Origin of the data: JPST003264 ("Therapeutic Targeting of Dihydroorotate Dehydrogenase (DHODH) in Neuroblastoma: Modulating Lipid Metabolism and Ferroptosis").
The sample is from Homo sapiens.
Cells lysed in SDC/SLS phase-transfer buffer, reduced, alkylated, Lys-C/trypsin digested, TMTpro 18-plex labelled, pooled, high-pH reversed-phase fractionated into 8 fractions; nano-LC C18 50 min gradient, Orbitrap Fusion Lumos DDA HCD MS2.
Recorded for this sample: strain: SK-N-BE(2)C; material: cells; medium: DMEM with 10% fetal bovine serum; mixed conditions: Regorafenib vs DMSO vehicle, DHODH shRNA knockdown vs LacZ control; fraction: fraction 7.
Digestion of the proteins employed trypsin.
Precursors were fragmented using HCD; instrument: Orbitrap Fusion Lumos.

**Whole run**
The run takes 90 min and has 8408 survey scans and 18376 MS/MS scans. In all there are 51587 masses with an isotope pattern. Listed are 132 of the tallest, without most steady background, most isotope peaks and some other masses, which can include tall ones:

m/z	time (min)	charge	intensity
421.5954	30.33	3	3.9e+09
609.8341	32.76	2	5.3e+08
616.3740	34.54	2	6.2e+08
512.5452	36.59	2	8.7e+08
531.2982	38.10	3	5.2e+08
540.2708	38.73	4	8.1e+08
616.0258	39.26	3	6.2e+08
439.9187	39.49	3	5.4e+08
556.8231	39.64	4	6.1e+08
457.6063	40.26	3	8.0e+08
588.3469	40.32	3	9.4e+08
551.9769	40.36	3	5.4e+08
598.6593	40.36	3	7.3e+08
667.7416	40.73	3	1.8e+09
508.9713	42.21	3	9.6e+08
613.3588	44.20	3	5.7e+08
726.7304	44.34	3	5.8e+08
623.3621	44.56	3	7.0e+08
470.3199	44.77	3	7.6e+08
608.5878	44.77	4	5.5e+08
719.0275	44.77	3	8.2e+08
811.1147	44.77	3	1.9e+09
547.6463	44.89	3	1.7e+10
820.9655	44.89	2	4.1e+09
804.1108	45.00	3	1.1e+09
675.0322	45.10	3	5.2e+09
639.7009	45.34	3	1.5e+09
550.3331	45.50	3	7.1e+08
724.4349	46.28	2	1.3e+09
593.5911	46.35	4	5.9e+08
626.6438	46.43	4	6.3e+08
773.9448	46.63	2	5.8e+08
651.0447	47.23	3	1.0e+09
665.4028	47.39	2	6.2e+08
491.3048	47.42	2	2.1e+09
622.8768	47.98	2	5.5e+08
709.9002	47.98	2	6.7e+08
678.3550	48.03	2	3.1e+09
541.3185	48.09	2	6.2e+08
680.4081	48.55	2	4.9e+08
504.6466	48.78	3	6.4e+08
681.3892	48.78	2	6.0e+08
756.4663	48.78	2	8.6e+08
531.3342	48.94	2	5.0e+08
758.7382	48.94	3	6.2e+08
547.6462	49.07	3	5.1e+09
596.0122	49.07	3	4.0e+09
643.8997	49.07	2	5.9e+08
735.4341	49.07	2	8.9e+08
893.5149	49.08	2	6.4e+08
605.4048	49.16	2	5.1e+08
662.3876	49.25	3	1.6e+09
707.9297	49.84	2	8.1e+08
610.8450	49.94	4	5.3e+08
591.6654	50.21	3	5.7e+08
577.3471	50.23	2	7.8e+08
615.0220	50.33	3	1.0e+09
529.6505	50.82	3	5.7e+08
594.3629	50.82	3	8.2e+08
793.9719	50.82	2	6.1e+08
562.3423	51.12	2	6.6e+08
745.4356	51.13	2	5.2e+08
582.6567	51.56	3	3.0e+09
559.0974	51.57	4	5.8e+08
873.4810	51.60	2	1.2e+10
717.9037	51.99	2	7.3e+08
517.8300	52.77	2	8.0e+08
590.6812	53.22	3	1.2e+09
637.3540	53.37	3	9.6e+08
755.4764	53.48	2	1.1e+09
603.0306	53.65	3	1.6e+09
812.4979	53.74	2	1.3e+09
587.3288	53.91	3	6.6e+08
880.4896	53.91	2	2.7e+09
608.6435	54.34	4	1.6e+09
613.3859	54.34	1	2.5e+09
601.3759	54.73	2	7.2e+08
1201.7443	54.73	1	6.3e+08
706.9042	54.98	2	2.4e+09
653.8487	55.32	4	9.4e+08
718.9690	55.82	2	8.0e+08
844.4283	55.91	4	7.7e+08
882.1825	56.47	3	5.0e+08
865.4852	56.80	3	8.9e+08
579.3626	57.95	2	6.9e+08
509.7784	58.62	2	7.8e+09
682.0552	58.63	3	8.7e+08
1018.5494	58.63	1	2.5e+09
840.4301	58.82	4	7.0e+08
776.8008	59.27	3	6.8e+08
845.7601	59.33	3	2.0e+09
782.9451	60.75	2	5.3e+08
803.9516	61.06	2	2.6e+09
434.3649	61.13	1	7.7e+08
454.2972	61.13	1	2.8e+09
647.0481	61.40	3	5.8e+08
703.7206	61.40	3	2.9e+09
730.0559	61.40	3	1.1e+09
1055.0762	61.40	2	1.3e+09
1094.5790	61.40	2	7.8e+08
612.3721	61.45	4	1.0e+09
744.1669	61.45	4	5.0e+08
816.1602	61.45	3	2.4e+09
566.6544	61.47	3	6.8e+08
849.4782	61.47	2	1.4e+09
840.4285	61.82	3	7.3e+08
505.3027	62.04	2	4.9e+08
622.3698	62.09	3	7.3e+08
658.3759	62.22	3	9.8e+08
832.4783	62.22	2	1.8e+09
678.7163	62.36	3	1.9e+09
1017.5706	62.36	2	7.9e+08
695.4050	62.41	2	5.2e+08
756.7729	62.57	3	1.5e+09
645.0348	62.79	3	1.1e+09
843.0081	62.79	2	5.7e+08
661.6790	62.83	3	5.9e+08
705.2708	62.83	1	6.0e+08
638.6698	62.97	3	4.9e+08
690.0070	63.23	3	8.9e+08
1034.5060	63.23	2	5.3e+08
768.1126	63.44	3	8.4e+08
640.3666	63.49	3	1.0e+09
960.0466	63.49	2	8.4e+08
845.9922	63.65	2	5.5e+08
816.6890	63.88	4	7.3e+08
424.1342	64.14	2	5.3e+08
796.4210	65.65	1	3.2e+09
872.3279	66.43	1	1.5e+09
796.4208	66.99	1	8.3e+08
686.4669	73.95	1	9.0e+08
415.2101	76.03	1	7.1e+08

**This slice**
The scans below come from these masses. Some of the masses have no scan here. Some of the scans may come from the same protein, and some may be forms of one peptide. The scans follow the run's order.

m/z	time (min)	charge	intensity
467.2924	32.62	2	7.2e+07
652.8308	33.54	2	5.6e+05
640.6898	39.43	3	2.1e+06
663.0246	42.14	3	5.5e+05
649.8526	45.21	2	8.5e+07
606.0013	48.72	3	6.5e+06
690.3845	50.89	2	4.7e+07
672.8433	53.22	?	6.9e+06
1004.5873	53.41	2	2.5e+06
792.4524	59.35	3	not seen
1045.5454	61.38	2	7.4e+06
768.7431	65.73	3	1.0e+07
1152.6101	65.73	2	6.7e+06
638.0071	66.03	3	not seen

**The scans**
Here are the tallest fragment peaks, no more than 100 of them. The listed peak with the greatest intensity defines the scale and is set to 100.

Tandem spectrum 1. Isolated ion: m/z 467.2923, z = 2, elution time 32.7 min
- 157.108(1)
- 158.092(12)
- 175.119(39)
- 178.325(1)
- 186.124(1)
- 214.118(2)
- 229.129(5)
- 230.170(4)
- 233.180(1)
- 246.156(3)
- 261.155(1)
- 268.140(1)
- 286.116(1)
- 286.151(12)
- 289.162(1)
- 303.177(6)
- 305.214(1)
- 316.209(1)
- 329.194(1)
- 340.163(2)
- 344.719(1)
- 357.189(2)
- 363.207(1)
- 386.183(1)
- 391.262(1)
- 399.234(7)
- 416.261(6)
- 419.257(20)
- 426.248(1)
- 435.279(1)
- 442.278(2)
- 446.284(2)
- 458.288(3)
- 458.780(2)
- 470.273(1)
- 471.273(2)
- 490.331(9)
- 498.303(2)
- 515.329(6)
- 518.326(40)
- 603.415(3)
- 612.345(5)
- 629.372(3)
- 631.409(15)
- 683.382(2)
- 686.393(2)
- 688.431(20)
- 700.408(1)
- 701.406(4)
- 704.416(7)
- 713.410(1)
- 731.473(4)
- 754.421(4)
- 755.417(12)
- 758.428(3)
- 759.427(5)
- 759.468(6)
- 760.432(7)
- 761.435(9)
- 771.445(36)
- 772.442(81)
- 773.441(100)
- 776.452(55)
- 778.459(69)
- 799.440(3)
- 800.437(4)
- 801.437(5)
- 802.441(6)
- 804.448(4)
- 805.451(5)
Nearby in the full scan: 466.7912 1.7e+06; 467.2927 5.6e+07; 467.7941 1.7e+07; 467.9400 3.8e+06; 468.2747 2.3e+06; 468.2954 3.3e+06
Match: (+304.21)-GGVLGAR 0.98
From: Protein PRRC2B (PRRC2B, Q5JSZ5)
Annotation:
157.108,y1-H2O
158.092,y1-NH3
175.119,y1
229.129,y2-NH3
246.156,y2
286.151,y3-NH3
303.177,y3
305.214,whole tag
391.262,a2
399.234,y4-NH3
416.261,y4
419.257,b2
458.288,precursor-H2O(2+)
458.780,precursor-NH3(2+)
490.331,a3
498.303,y5-NH3
515.329,y5
518.326,b3
603.415,a4
631.409,b4
688.431,b5
731.473,a6
759.468,b6

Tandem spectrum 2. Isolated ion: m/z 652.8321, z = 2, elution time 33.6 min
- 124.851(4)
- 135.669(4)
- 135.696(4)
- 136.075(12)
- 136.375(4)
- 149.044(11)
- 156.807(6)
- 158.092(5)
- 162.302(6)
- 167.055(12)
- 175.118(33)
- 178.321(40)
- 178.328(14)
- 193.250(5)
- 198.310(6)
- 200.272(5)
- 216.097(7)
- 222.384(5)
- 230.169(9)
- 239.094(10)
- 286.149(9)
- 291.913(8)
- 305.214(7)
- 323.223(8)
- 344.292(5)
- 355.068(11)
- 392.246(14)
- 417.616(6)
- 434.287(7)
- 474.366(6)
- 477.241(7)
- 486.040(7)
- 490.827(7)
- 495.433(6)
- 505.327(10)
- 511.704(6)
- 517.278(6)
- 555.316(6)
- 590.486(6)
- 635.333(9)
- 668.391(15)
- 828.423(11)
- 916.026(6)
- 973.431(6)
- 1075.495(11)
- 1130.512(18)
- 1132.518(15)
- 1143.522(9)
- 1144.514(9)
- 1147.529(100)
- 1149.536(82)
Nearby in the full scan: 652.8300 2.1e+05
Match: (+304.21)-SIYC(+57.02)SSQR 0.98
From: Protein PRRC2B (PRRC2B, Q5JSZ5)
Annotation:
136.075,Imm-Y
158.092,y1-NH3
175.118,y1
286.149,y2-NH3
305.214,whole tag
392.246,b1
477.241,y4
505.327,b2
668.391,b3
828.423,b4

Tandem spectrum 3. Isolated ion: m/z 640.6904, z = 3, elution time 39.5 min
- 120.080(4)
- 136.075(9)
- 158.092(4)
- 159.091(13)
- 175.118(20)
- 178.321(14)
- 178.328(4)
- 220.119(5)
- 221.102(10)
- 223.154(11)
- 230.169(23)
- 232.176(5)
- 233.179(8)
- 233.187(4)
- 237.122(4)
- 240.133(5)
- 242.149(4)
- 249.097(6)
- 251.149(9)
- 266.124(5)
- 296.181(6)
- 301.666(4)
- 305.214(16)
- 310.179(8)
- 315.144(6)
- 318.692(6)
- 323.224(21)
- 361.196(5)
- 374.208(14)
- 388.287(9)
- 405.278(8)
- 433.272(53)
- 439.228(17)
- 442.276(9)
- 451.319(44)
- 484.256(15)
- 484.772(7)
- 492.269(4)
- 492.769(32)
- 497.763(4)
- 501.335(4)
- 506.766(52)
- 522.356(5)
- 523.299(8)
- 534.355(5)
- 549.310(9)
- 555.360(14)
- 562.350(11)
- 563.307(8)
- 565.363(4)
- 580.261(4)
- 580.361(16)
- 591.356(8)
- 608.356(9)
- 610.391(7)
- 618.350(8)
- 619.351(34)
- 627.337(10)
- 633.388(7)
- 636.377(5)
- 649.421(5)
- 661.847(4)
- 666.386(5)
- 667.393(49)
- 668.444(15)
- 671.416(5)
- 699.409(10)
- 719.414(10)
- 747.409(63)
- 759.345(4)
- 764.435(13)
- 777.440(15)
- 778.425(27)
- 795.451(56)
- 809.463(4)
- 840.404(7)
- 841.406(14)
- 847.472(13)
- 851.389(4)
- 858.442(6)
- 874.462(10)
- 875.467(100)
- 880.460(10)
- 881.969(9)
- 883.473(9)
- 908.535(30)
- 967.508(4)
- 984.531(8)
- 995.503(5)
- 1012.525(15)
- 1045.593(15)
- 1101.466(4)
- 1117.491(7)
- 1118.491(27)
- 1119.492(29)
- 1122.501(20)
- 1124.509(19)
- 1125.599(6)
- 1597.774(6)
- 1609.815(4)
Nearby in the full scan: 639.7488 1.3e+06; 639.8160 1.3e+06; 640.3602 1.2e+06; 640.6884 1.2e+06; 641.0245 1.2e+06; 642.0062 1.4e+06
Match: (+304.21)-QWQQHIQSEK(+304.21) 0.99
From: Zinc finger CCCH domain-containing protein 7B (ZC3H7B, Q9UGR2)
Annotation:
159.091,Imm-W
223.154,internal HI-CO
242.149,internal IQ
251.149,internal HI
266.124,internal QH
305.214,whole tag
315.144,internal WQ
405.278,a1
433.272,b1
451.319,y1
497.763,b5-H2O(2+)
506.766,b5(2+)
523.299,y6(2+)
562.350,y2-H2O
563.307,b6(2+)
580.261,internal WQQH
580.361,y2
591.356,a2
619.351,b2
627.337,b7(2+)
661.847,b8-H2O(2+)
667.393,y3
719.414,a3
747.409,b3
777.440,y4-H2O
778.425,y4-NH3
795.451,y4
847.472,a4
858.442,b4-NH3
875.467,b4
908.535,y5
984.531,a5
995.503,b5-NH3
1012.525,b5
1045.593,y6
1125.599,b6

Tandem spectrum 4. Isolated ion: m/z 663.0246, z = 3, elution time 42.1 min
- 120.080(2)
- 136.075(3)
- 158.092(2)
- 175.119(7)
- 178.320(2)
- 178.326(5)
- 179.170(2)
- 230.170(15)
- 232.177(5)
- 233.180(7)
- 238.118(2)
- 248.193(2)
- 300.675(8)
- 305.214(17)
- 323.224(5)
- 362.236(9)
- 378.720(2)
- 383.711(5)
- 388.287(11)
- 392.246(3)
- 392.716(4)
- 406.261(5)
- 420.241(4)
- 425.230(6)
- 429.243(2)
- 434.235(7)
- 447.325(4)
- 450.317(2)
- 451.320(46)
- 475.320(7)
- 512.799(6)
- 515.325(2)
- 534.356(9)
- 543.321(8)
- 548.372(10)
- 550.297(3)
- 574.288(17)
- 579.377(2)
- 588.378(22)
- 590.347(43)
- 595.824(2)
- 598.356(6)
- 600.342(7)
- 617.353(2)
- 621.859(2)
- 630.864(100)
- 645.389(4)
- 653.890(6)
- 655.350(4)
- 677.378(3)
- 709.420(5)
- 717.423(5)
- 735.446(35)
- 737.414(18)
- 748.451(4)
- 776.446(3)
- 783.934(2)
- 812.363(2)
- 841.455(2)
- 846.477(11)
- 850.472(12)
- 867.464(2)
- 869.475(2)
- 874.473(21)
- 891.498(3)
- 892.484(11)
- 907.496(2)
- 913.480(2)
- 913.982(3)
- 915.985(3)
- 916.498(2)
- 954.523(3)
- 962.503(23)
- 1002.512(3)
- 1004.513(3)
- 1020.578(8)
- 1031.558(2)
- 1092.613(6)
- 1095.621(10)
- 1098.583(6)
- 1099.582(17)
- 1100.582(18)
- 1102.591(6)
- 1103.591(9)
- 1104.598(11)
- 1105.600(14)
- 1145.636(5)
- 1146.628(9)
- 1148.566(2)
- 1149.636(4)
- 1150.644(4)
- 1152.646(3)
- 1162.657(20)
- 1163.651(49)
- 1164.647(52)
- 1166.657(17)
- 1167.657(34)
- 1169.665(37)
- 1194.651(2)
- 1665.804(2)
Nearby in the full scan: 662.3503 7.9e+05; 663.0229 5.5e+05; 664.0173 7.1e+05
Match: (+304.21)-THGPSTFDLQM(+15.99)K(+304.21) with an M+1 precursor 0.85; or anything else 0.15
From: Zinc finger CCCH domain-containing protein 7B (ZC3H7B, Q9UGR2)
Annotation:
120.080,Imm-F
300.675,b3(2+)
305.214,whole tag
383.711,b5-H2O(2+)
392.716,b5(2+)
406.261,b1
434.235,b6-H2O(2+)
451.320,y1
515.325,a2
534.356,y2-CH4SO
543.321,b2
574.288,b8(2+)
598.356,y2
600.342,b3
867.464,b6-H2O
954.523,y5

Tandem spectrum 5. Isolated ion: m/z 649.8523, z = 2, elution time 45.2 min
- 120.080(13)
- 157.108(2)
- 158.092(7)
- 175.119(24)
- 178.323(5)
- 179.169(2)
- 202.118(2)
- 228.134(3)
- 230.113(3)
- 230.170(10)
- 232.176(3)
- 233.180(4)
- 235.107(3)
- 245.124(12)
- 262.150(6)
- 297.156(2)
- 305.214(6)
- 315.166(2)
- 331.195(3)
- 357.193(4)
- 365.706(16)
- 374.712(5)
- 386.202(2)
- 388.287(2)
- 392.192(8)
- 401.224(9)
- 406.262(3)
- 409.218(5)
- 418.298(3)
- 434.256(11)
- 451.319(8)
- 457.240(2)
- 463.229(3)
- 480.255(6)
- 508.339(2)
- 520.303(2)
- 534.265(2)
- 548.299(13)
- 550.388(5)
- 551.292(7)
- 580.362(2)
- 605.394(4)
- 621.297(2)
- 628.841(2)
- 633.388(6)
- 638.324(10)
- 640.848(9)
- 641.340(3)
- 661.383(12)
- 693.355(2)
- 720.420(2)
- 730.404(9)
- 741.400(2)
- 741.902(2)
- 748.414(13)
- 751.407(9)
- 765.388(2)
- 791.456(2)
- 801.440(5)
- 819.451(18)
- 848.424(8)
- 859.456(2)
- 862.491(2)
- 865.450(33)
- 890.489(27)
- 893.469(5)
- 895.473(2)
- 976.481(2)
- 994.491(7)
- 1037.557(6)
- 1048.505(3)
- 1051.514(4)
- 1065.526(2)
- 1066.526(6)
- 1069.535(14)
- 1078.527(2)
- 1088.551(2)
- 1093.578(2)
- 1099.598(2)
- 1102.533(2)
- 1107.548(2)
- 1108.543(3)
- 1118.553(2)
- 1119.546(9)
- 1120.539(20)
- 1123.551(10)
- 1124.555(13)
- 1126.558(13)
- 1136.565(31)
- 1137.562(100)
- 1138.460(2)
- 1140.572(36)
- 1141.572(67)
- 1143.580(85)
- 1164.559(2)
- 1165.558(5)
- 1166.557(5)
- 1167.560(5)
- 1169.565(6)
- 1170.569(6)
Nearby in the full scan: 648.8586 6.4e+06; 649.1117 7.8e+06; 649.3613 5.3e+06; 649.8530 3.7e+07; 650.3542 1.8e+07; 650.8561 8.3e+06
Match: (+304.21)-ENLSAAFSR 0.99
From: Isoform 2 of Eukaryotic peptide chain release factor GTP-binding subunit ERF3A (GSPT1, P15170-2) (or a close relative)
Annotation:
120.080,Imm-F
157.108,y1-H2O
158.092,y1-NH3
175.119,y1
230.113,internal SAA
245.124,y2-NH3
262.150,y2
297.156,internal NLS-H2O
305.214,whole tag
315.166,internal NLS
386.202,internal NLSA
392.192,y3-NH3
406.262,a1
409.218,y3
434.256,b1
463.229,y4-NH3
480.255,y4
520.303,a2
534.265,y5-NH3
548.299,b2
551.292,y5
621.297,y6-NH3
633.388,a3
638.324,y6
640.848,precursor-H2O(2+)
641.340,precursor-NH3(2+)
661.383,b3
720.420,a4
730.404,b4-H2O
748.414,b4
751.407,y7
791.456,a5
801.440,b5-H2O
819.451,b5
848.424,y8-NH3
862.491,a6
865.450,y8
890.489,b6
1037.557,b7

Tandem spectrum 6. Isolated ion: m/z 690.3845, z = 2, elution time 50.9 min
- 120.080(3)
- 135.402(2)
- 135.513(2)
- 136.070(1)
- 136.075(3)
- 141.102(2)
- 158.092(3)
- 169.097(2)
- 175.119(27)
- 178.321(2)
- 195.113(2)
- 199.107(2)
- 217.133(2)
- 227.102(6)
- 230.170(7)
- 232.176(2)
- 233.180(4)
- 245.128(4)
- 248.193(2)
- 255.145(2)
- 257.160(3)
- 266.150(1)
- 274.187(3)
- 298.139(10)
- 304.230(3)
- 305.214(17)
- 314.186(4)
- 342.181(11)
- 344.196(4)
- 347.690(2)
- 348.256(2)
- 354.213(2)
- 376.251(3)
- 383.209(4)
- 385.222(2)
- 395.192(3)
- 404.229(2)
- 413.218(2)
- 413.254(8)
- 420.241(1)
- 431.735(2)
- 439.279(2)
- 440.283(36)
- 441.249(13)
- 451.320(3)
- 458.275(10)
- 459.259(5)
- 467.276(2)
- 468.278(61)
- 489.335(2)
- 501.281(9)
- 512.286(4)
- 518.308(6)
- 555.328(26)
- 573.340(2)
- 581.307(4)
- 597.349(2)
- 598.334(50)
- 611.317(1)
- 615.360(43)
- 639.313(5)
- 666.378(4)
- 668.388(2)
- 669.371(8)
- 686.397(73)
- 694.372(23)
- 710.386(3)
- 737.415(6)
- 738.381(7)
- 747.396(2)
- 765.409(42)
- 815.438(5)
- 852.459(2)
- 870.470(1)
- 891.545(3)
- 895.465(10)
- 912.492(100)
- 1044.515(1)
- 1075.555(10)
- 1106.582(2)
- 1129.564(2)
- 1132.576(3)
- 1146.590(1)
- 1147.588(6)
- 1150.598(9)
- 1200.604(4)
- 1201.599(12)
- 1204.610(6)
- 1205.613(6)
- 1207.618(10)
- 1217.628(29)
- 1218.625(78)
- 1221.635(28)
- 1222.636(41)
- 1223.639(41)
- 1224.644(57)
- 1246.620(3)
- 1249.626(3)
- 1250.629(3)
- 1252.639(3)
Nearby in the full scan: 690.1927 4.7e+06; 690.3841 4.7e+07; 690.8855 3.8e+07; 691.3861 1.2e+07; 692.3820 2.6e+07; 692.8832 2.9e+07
Match: (+304.21)-YPEAPPFVR 0.99
From: Ubiquitin-conjugating enzyme E2 variant 1 (UBE2V1, Q13404)
Annotation:
120.080,Imm-F
136.075,Imm-Y
141.102,internal AP-CO
158.092,y1-NH3
169.097,internal AP
175.119,y1
195.113,internal PP
199.107,internal PE-CO
217.133,internal PF-CO
227.102,internal PE
245.128,internal PF
257.160,y2-NH3
266.150,internal APP
274.187,y2
298.139,internal PEA
305.214,whole tag
342.181,internal PPF
344.196,internal PFV
395.192,internal PEAP
404.229,y3-NH3
413.218,internal APPF
440.283,a1
441.249,internal PPFV
468.278,b1
501.281,y4-NH3
518.308,y4
598.334,y5-NH3
615.360,y5
639.313,internal PEAPPF
666.378,a3
669.371,y6-NH3
686.397,y6
694.372,b3
737.415,a4
747.396,b4-H2O
765.409,b4
815.438,y7
895.465,y8-NH3
912.492,y8
1106.582,b7

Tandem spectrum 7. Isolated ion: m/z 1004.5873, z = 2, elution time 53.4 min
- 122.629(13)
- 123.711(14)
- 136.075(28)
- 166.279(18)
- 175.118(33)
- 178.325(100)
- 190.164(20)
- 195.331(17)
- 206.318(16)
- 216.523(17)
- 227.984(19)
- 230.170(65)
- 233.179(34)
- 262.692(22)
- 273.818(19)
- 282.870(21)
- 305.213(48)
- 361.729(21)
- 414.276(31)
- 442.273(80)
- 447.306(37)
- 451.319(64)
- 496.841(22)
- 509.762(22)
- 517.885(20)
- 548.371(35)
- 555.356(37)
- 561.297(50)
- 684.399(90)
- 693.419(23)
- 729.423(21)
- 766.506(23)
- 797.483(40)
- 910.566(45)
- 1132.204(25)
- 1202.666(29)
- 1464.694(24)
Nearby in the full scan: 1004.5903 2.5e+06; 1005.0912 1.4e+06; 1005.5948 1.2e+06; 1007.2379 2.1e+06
Match: (+304.21)-HLEIIYEINQK(+304.21) 0.99
From: Glycogen phosphorylase, liver form (PYGL, P06737)
Annotation:
136.075,Imm-Y
305.213,whole tag
414.276,a1
442.273,b1
451.319,y1
555.356,b2
684.399,b3
693.419,y3
797.483,b4
910.566,b5
1202.666,b7

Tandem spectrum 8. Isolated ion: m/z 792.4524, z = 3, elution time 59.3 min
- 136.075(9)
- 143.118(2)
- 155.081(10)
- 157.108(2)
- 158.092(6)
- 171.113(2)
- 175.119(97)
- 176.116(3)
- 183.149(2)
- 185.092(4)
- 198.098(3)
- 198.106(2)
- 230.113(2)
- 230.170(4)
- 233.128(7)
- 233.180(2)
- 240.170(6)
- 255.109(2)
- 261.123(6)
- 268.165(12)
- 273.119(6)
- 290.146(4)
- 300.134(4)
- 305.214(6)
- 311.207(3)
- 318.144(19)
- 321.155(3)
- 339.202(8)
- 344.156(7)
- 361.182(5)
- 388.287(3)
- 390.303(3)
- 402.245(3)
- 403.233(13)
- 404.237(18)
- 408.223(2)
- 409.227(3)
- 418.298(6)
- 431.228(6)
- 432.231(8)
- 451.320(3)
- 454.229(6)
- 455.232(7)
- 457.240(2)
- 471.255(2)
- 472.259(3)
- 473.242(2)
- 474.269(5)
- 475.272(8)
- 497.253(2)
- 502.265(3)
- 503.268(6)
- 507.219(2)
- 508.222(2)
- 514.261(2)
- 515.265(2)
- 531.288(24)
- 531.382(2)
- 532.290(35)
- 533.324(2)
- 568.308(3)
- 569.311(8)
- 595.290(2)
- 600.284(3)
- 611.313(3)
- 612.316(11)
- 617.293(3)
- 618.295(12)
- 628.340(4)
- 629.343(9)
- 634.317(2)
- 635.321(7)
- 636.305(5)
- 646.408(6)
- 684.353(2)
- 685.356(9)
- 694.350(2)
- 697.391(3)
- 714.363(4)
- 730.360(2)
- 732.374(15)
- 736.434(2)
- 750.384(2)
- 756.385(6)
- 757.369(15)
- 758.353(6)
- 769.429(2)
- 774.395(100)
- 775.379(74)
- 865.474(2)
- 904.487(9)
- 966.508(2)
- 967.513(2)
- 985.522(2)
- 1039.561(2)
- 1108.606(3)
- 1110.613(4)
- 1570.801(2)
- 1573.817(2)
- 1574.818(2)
Match: (+304.21)-LLDYTEK(+304.21)PLYENLR 0.99
From: Serine/threonine-protein kinase VRK1 (VRK1, Q99986)
Annotation:
136.075,Imm-Y
157.108,y1-H2O
158.092,y1-NH3
175.119,y1
305.214,whole tag
390.303,a1
402.245,y3
418.298,b1
514.261,y4-NH3
531.288,y4
531.382,b2
617.293,internal PLYEN
646.408,b3
694.350,y5
736.434,b7(2+)
865.474,y11(2+)
904.487,y7
1039.561,b6

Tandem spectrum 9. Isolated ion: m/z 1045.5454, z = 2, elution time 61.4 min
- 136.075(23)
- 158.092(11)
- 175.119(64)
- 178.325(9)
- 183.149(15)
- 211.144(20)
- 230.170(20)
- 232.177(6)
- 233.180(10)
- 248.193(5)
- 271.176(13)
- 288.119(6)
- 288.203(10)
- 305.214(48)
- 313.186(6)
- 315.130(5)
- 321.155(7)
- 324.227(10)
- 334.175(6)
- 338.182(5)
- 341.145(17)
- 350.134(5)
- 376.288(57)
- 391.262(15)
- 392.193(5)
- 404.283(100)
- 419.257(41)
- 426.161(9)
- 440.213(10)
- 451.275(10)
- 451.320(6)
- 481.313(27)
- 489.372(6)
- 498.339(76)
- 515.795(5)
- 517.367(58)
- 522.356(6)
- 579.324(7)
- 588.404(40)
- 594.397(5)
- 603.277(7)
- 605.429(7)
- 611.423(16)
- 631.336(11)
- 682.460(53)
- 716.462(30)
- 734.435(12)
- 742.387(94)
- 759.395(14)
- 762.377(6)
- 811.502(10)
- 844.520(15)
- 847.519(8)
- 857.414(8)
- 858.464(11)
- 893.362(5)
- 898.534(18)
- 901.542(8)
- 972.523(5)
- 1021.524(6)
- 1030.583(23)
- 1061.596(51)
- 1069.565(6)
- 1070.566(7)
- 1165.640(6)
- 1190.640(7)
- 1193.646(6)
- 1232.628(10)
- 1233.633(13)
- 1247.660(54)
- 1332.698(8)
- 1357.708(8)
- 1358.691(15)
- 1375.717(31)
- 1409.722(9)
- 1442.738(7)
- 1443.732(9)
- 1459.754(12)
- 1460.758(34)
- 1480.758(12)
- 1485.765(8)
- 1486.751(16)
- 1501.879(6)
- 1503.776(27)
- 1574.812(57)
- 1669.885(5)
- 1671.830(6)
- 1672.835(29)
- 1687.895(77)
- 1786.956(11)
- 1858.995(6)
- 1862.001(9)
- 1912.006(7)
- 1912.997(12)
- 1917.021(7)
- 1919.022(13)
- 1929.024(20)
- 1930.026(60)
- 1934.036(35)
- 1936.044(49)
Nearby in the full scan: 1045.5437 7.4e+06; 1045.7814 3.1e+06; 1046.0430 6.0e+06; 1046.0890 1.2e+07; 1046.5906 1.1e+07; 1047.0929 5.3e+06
Match: (+304.21)-NPDQVYLVDYGLAYR 0.99
From: Serine/threonine-protein kinase VRK1 (VRK1, Q99986)
Annotation:
136.075,Imm-Y
158.092,y1-NH3
175.119,y1
305.214,whole tag
321.155,y2-NH3
334.175,internal YGL
338.182,y2
341.145,internal PDQ
391.262,a1
392.193,y3-NH3
419.257,b1
440.213,internal PDQV
579.324,y5
603.277,internal PDQVY
631.336,b3
742.387,y6
759.395,b4
857.414,y7
858.464,b5
1021.524,b6
1069.565,y9
1070.566,y9+i
1232.628,y10
1233.633,y10+i
1442.738,y12-NH3
1443.732,y12-NH3+i
1459.754,y12
1671.830,y14

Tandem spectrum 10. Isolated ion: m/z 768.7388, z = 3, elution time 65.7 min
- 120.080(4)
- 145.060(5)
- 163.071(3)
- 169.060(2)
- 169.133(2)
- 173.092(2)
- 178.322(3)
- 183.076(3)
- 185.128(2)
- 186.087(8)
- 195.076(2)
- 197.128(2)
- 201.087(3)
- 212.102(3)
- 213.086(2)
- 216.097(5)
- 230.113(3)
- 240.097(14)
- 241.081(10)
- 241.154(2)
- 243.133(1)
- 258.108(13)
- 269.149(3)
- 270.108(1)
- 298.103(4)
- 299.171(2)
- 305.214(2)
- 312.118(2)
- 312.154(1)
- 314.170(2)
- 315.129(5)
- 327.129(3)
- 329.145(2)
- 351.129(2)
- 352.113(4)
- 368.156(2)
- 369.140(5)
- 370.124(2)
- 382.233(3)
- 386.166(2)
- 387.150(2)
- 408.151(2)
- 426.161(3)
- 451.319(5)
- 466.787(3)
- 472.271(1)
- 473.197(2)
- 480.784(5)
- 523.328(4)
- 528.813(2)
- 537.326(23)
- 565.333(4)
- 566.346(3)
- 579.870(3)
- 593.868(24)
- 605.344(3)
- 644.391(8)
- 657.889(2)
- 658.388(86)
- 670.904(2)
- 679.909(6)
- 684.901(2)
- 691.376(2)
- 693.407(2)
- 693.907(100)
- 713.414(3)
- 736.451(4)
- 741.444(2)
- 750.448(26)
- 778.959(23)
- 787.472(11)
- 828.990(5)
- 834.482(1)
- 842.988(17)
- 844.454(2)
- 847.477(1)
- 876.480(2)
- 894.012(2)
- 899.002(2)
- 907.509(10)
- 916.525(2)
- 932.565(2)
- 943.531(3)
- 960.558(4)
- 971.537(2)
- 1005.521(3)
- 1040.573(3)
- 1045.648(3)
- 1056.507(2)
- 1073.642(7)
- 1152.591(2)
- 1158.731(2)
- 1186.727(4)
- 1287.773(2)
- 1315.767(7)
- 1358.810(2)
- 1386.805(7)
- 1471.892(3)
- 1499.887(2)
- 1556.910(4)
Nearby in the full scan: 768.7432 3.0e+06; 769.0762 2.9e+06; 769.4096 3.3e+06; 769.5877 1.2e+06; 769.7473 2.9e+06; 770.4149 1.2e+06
Match: (+304.21)-RTPMGLLLEALGQEQEAGS 0.99
From: PRA1 family protein 2 (PRAF2, O60831)
Annotation:
145.060,y2-H2O
163.071,y2
173.092,internal EA-CO
183.076,internal EA-H2O
185.128,internal AL
186.087,internal GQ
201.087,internal EA
216.097,y3-H2O
230.113,internal QE-CO
240.097,internal QE-H2O
243.133,internal LE
258.108,internal QE
299.171,internal LGQ
305.214,whole tag
314.170,internal LEA
315.129,internal GQE
329.145,internal QEA
368.156,internal QEQ-H2O
369.140,internal EQE-H2O
386.166,internal QEQ
387.150,internal EQE
472.271,b6-NH3(2+)
473.197,y5-H2O
480.784,b6(2+)
528.813,b7-NH3(2+)
537.326,b7(2+)
593.868,b8(2+)
658.388,b9(2+)
684.901,b10-H2O(2+)
693.907,b10(2+)
741.444,b11-H2O(2+)
750.448,b11(2+)
778.959,b12(2+)
834.482,b13-NH3(2+)
842.988,b13(2+)
847.477,b5
899.002,b14-NH3(2+)
907.509,b14(2+)
932.565,a6
943.531,b6-NH3
960.558,b6
971.537,b15(2+)
1045.648,a7
1073.642,b7
1158.731,a8
1186.727,b8
1287.773,a9
1315.767,b9
1358.810,a10
1386.805,b10
1471.892,a11
1499.887,b11
1556.910,b12

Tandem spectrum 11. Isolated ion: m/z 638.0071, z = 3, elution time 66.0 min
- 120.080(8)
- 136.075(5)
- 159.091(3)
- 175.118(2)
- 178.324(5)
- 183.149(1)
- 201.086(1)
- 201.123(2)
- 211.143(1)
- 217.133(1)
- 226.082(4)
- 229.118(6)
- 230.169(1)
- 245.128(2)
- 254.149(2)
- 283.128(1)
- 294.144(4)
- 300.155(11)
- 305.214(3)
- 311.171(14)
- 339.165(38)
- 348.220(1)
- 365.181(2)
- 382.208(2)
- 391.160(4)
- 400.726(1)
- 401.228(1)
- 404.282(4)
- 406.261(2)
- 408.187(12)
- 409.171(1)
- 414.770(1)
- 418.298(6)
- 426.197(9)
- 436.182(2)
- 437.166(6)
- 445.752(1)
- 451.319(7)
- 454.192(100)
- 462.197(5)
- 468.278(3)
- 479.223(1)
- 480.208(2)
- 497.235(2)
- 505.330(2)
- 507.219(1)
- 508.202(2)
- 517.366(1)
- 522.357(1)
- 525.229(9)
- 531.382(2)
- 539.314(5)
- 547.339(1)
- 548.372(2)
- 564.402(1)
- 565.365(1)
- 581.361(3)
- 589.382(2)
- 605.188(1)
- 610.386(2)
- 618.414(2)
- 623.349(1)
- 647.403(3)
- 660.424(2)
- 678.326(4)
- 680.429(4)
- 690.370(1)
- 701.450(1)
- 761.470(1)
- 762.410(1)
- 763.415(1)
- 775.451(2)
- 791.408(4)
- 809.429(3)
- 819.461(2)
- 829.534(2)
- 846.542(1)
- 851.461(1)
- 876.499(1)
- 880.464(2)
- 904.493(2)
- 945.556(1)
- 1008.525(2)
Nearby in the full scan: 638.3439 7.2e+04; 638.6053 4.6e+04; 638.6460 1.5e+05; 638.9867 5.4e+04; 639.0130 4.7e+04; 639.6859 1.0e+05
Match: (+304.21)-EEDLLQAWSTFIR 0.90
From: DNA polymerase delta catalytic subunit (POLD1, P28340)
Annotation:
120.080,Imm-F
159.091,Imm-W
175.118,y1
305.214,whole tag
406.261,a1
623.349,y5
678.326,b3
763.415,a4
791.408,b4
809.429,y6
876.499,a5
880.464,y7
904.493,b5
1008.525,y8

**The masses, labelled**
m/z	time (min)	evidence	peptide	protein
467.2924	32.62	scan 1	(+304.21)-GGVLGAR	PRRC2B
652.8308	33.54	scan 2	(+304.21)-SIYC(+57.02)SSQR	PRRC2B
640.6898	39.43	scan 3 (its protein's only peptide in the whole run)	(+304.21)-QWQQHIQSEK(+304.21)	ZC3H7B (rests on one peptide)
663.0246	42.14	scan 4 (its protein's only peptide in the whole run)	(+304.21)-THGPSTFDLQM(+15.99)K(+304.21) with an M+1 precursor	ZC3H7B (rests on one peptide)
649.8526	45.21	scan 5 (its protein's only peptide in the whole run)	(+304.21)-ENLSAAFSR	GSPT1 (or a close relative) (rests on one peptide)
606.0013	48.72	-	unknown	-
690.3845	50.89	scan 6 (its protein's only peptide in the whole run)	(+304.21)-YPEAPPFVR	UBE2V1 (rests on one peptide)
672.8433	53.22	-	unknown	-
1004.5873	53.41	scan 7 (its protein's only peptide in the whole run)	(+304.21)-HLEIIYEINQK(+304.21)	PYGL (rests on one peptide)
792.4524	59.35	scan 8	(+304.21)-LLDYTEK(+304.21)PLYENLR	VRK1
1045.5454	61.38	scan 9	(+304.21)-NPDQVYLVDYGLAYR	VRK1
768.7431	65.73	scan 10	(+304.21)-RTPMGLLLEALGQEQEAGS	PRAF2
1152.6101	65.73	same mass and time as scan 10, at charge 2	(+304.21)-RTPMGLLLEALGQEQEAGS	PRAF2
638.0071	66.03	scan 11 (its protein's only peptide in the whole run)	(+304.21)-EEDLLQAWSTFIR	POLD1 (rests on one peptide)

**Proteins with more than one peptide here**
- Scans 1 and 2: 2 peptides of Protein PRRC2B (PRRC2B, Q5JSZ5). These scans cover residues 1091-1105 of its 2229 residues.
- Scans 3 and 4: 2 peptides of Zinc finger CCCH domain-containing protein 7B (ZC3H7B, Q9UGR2). These scans cover residues 683-694 and 856-865 of its 977 residues.
- Scans 8 and 9: 2 peptides of Serine/threonine-protein kinase VRK1 (VRK1, Q99986). These scans cover residues 189-203 and 308-321 of its 396 residues.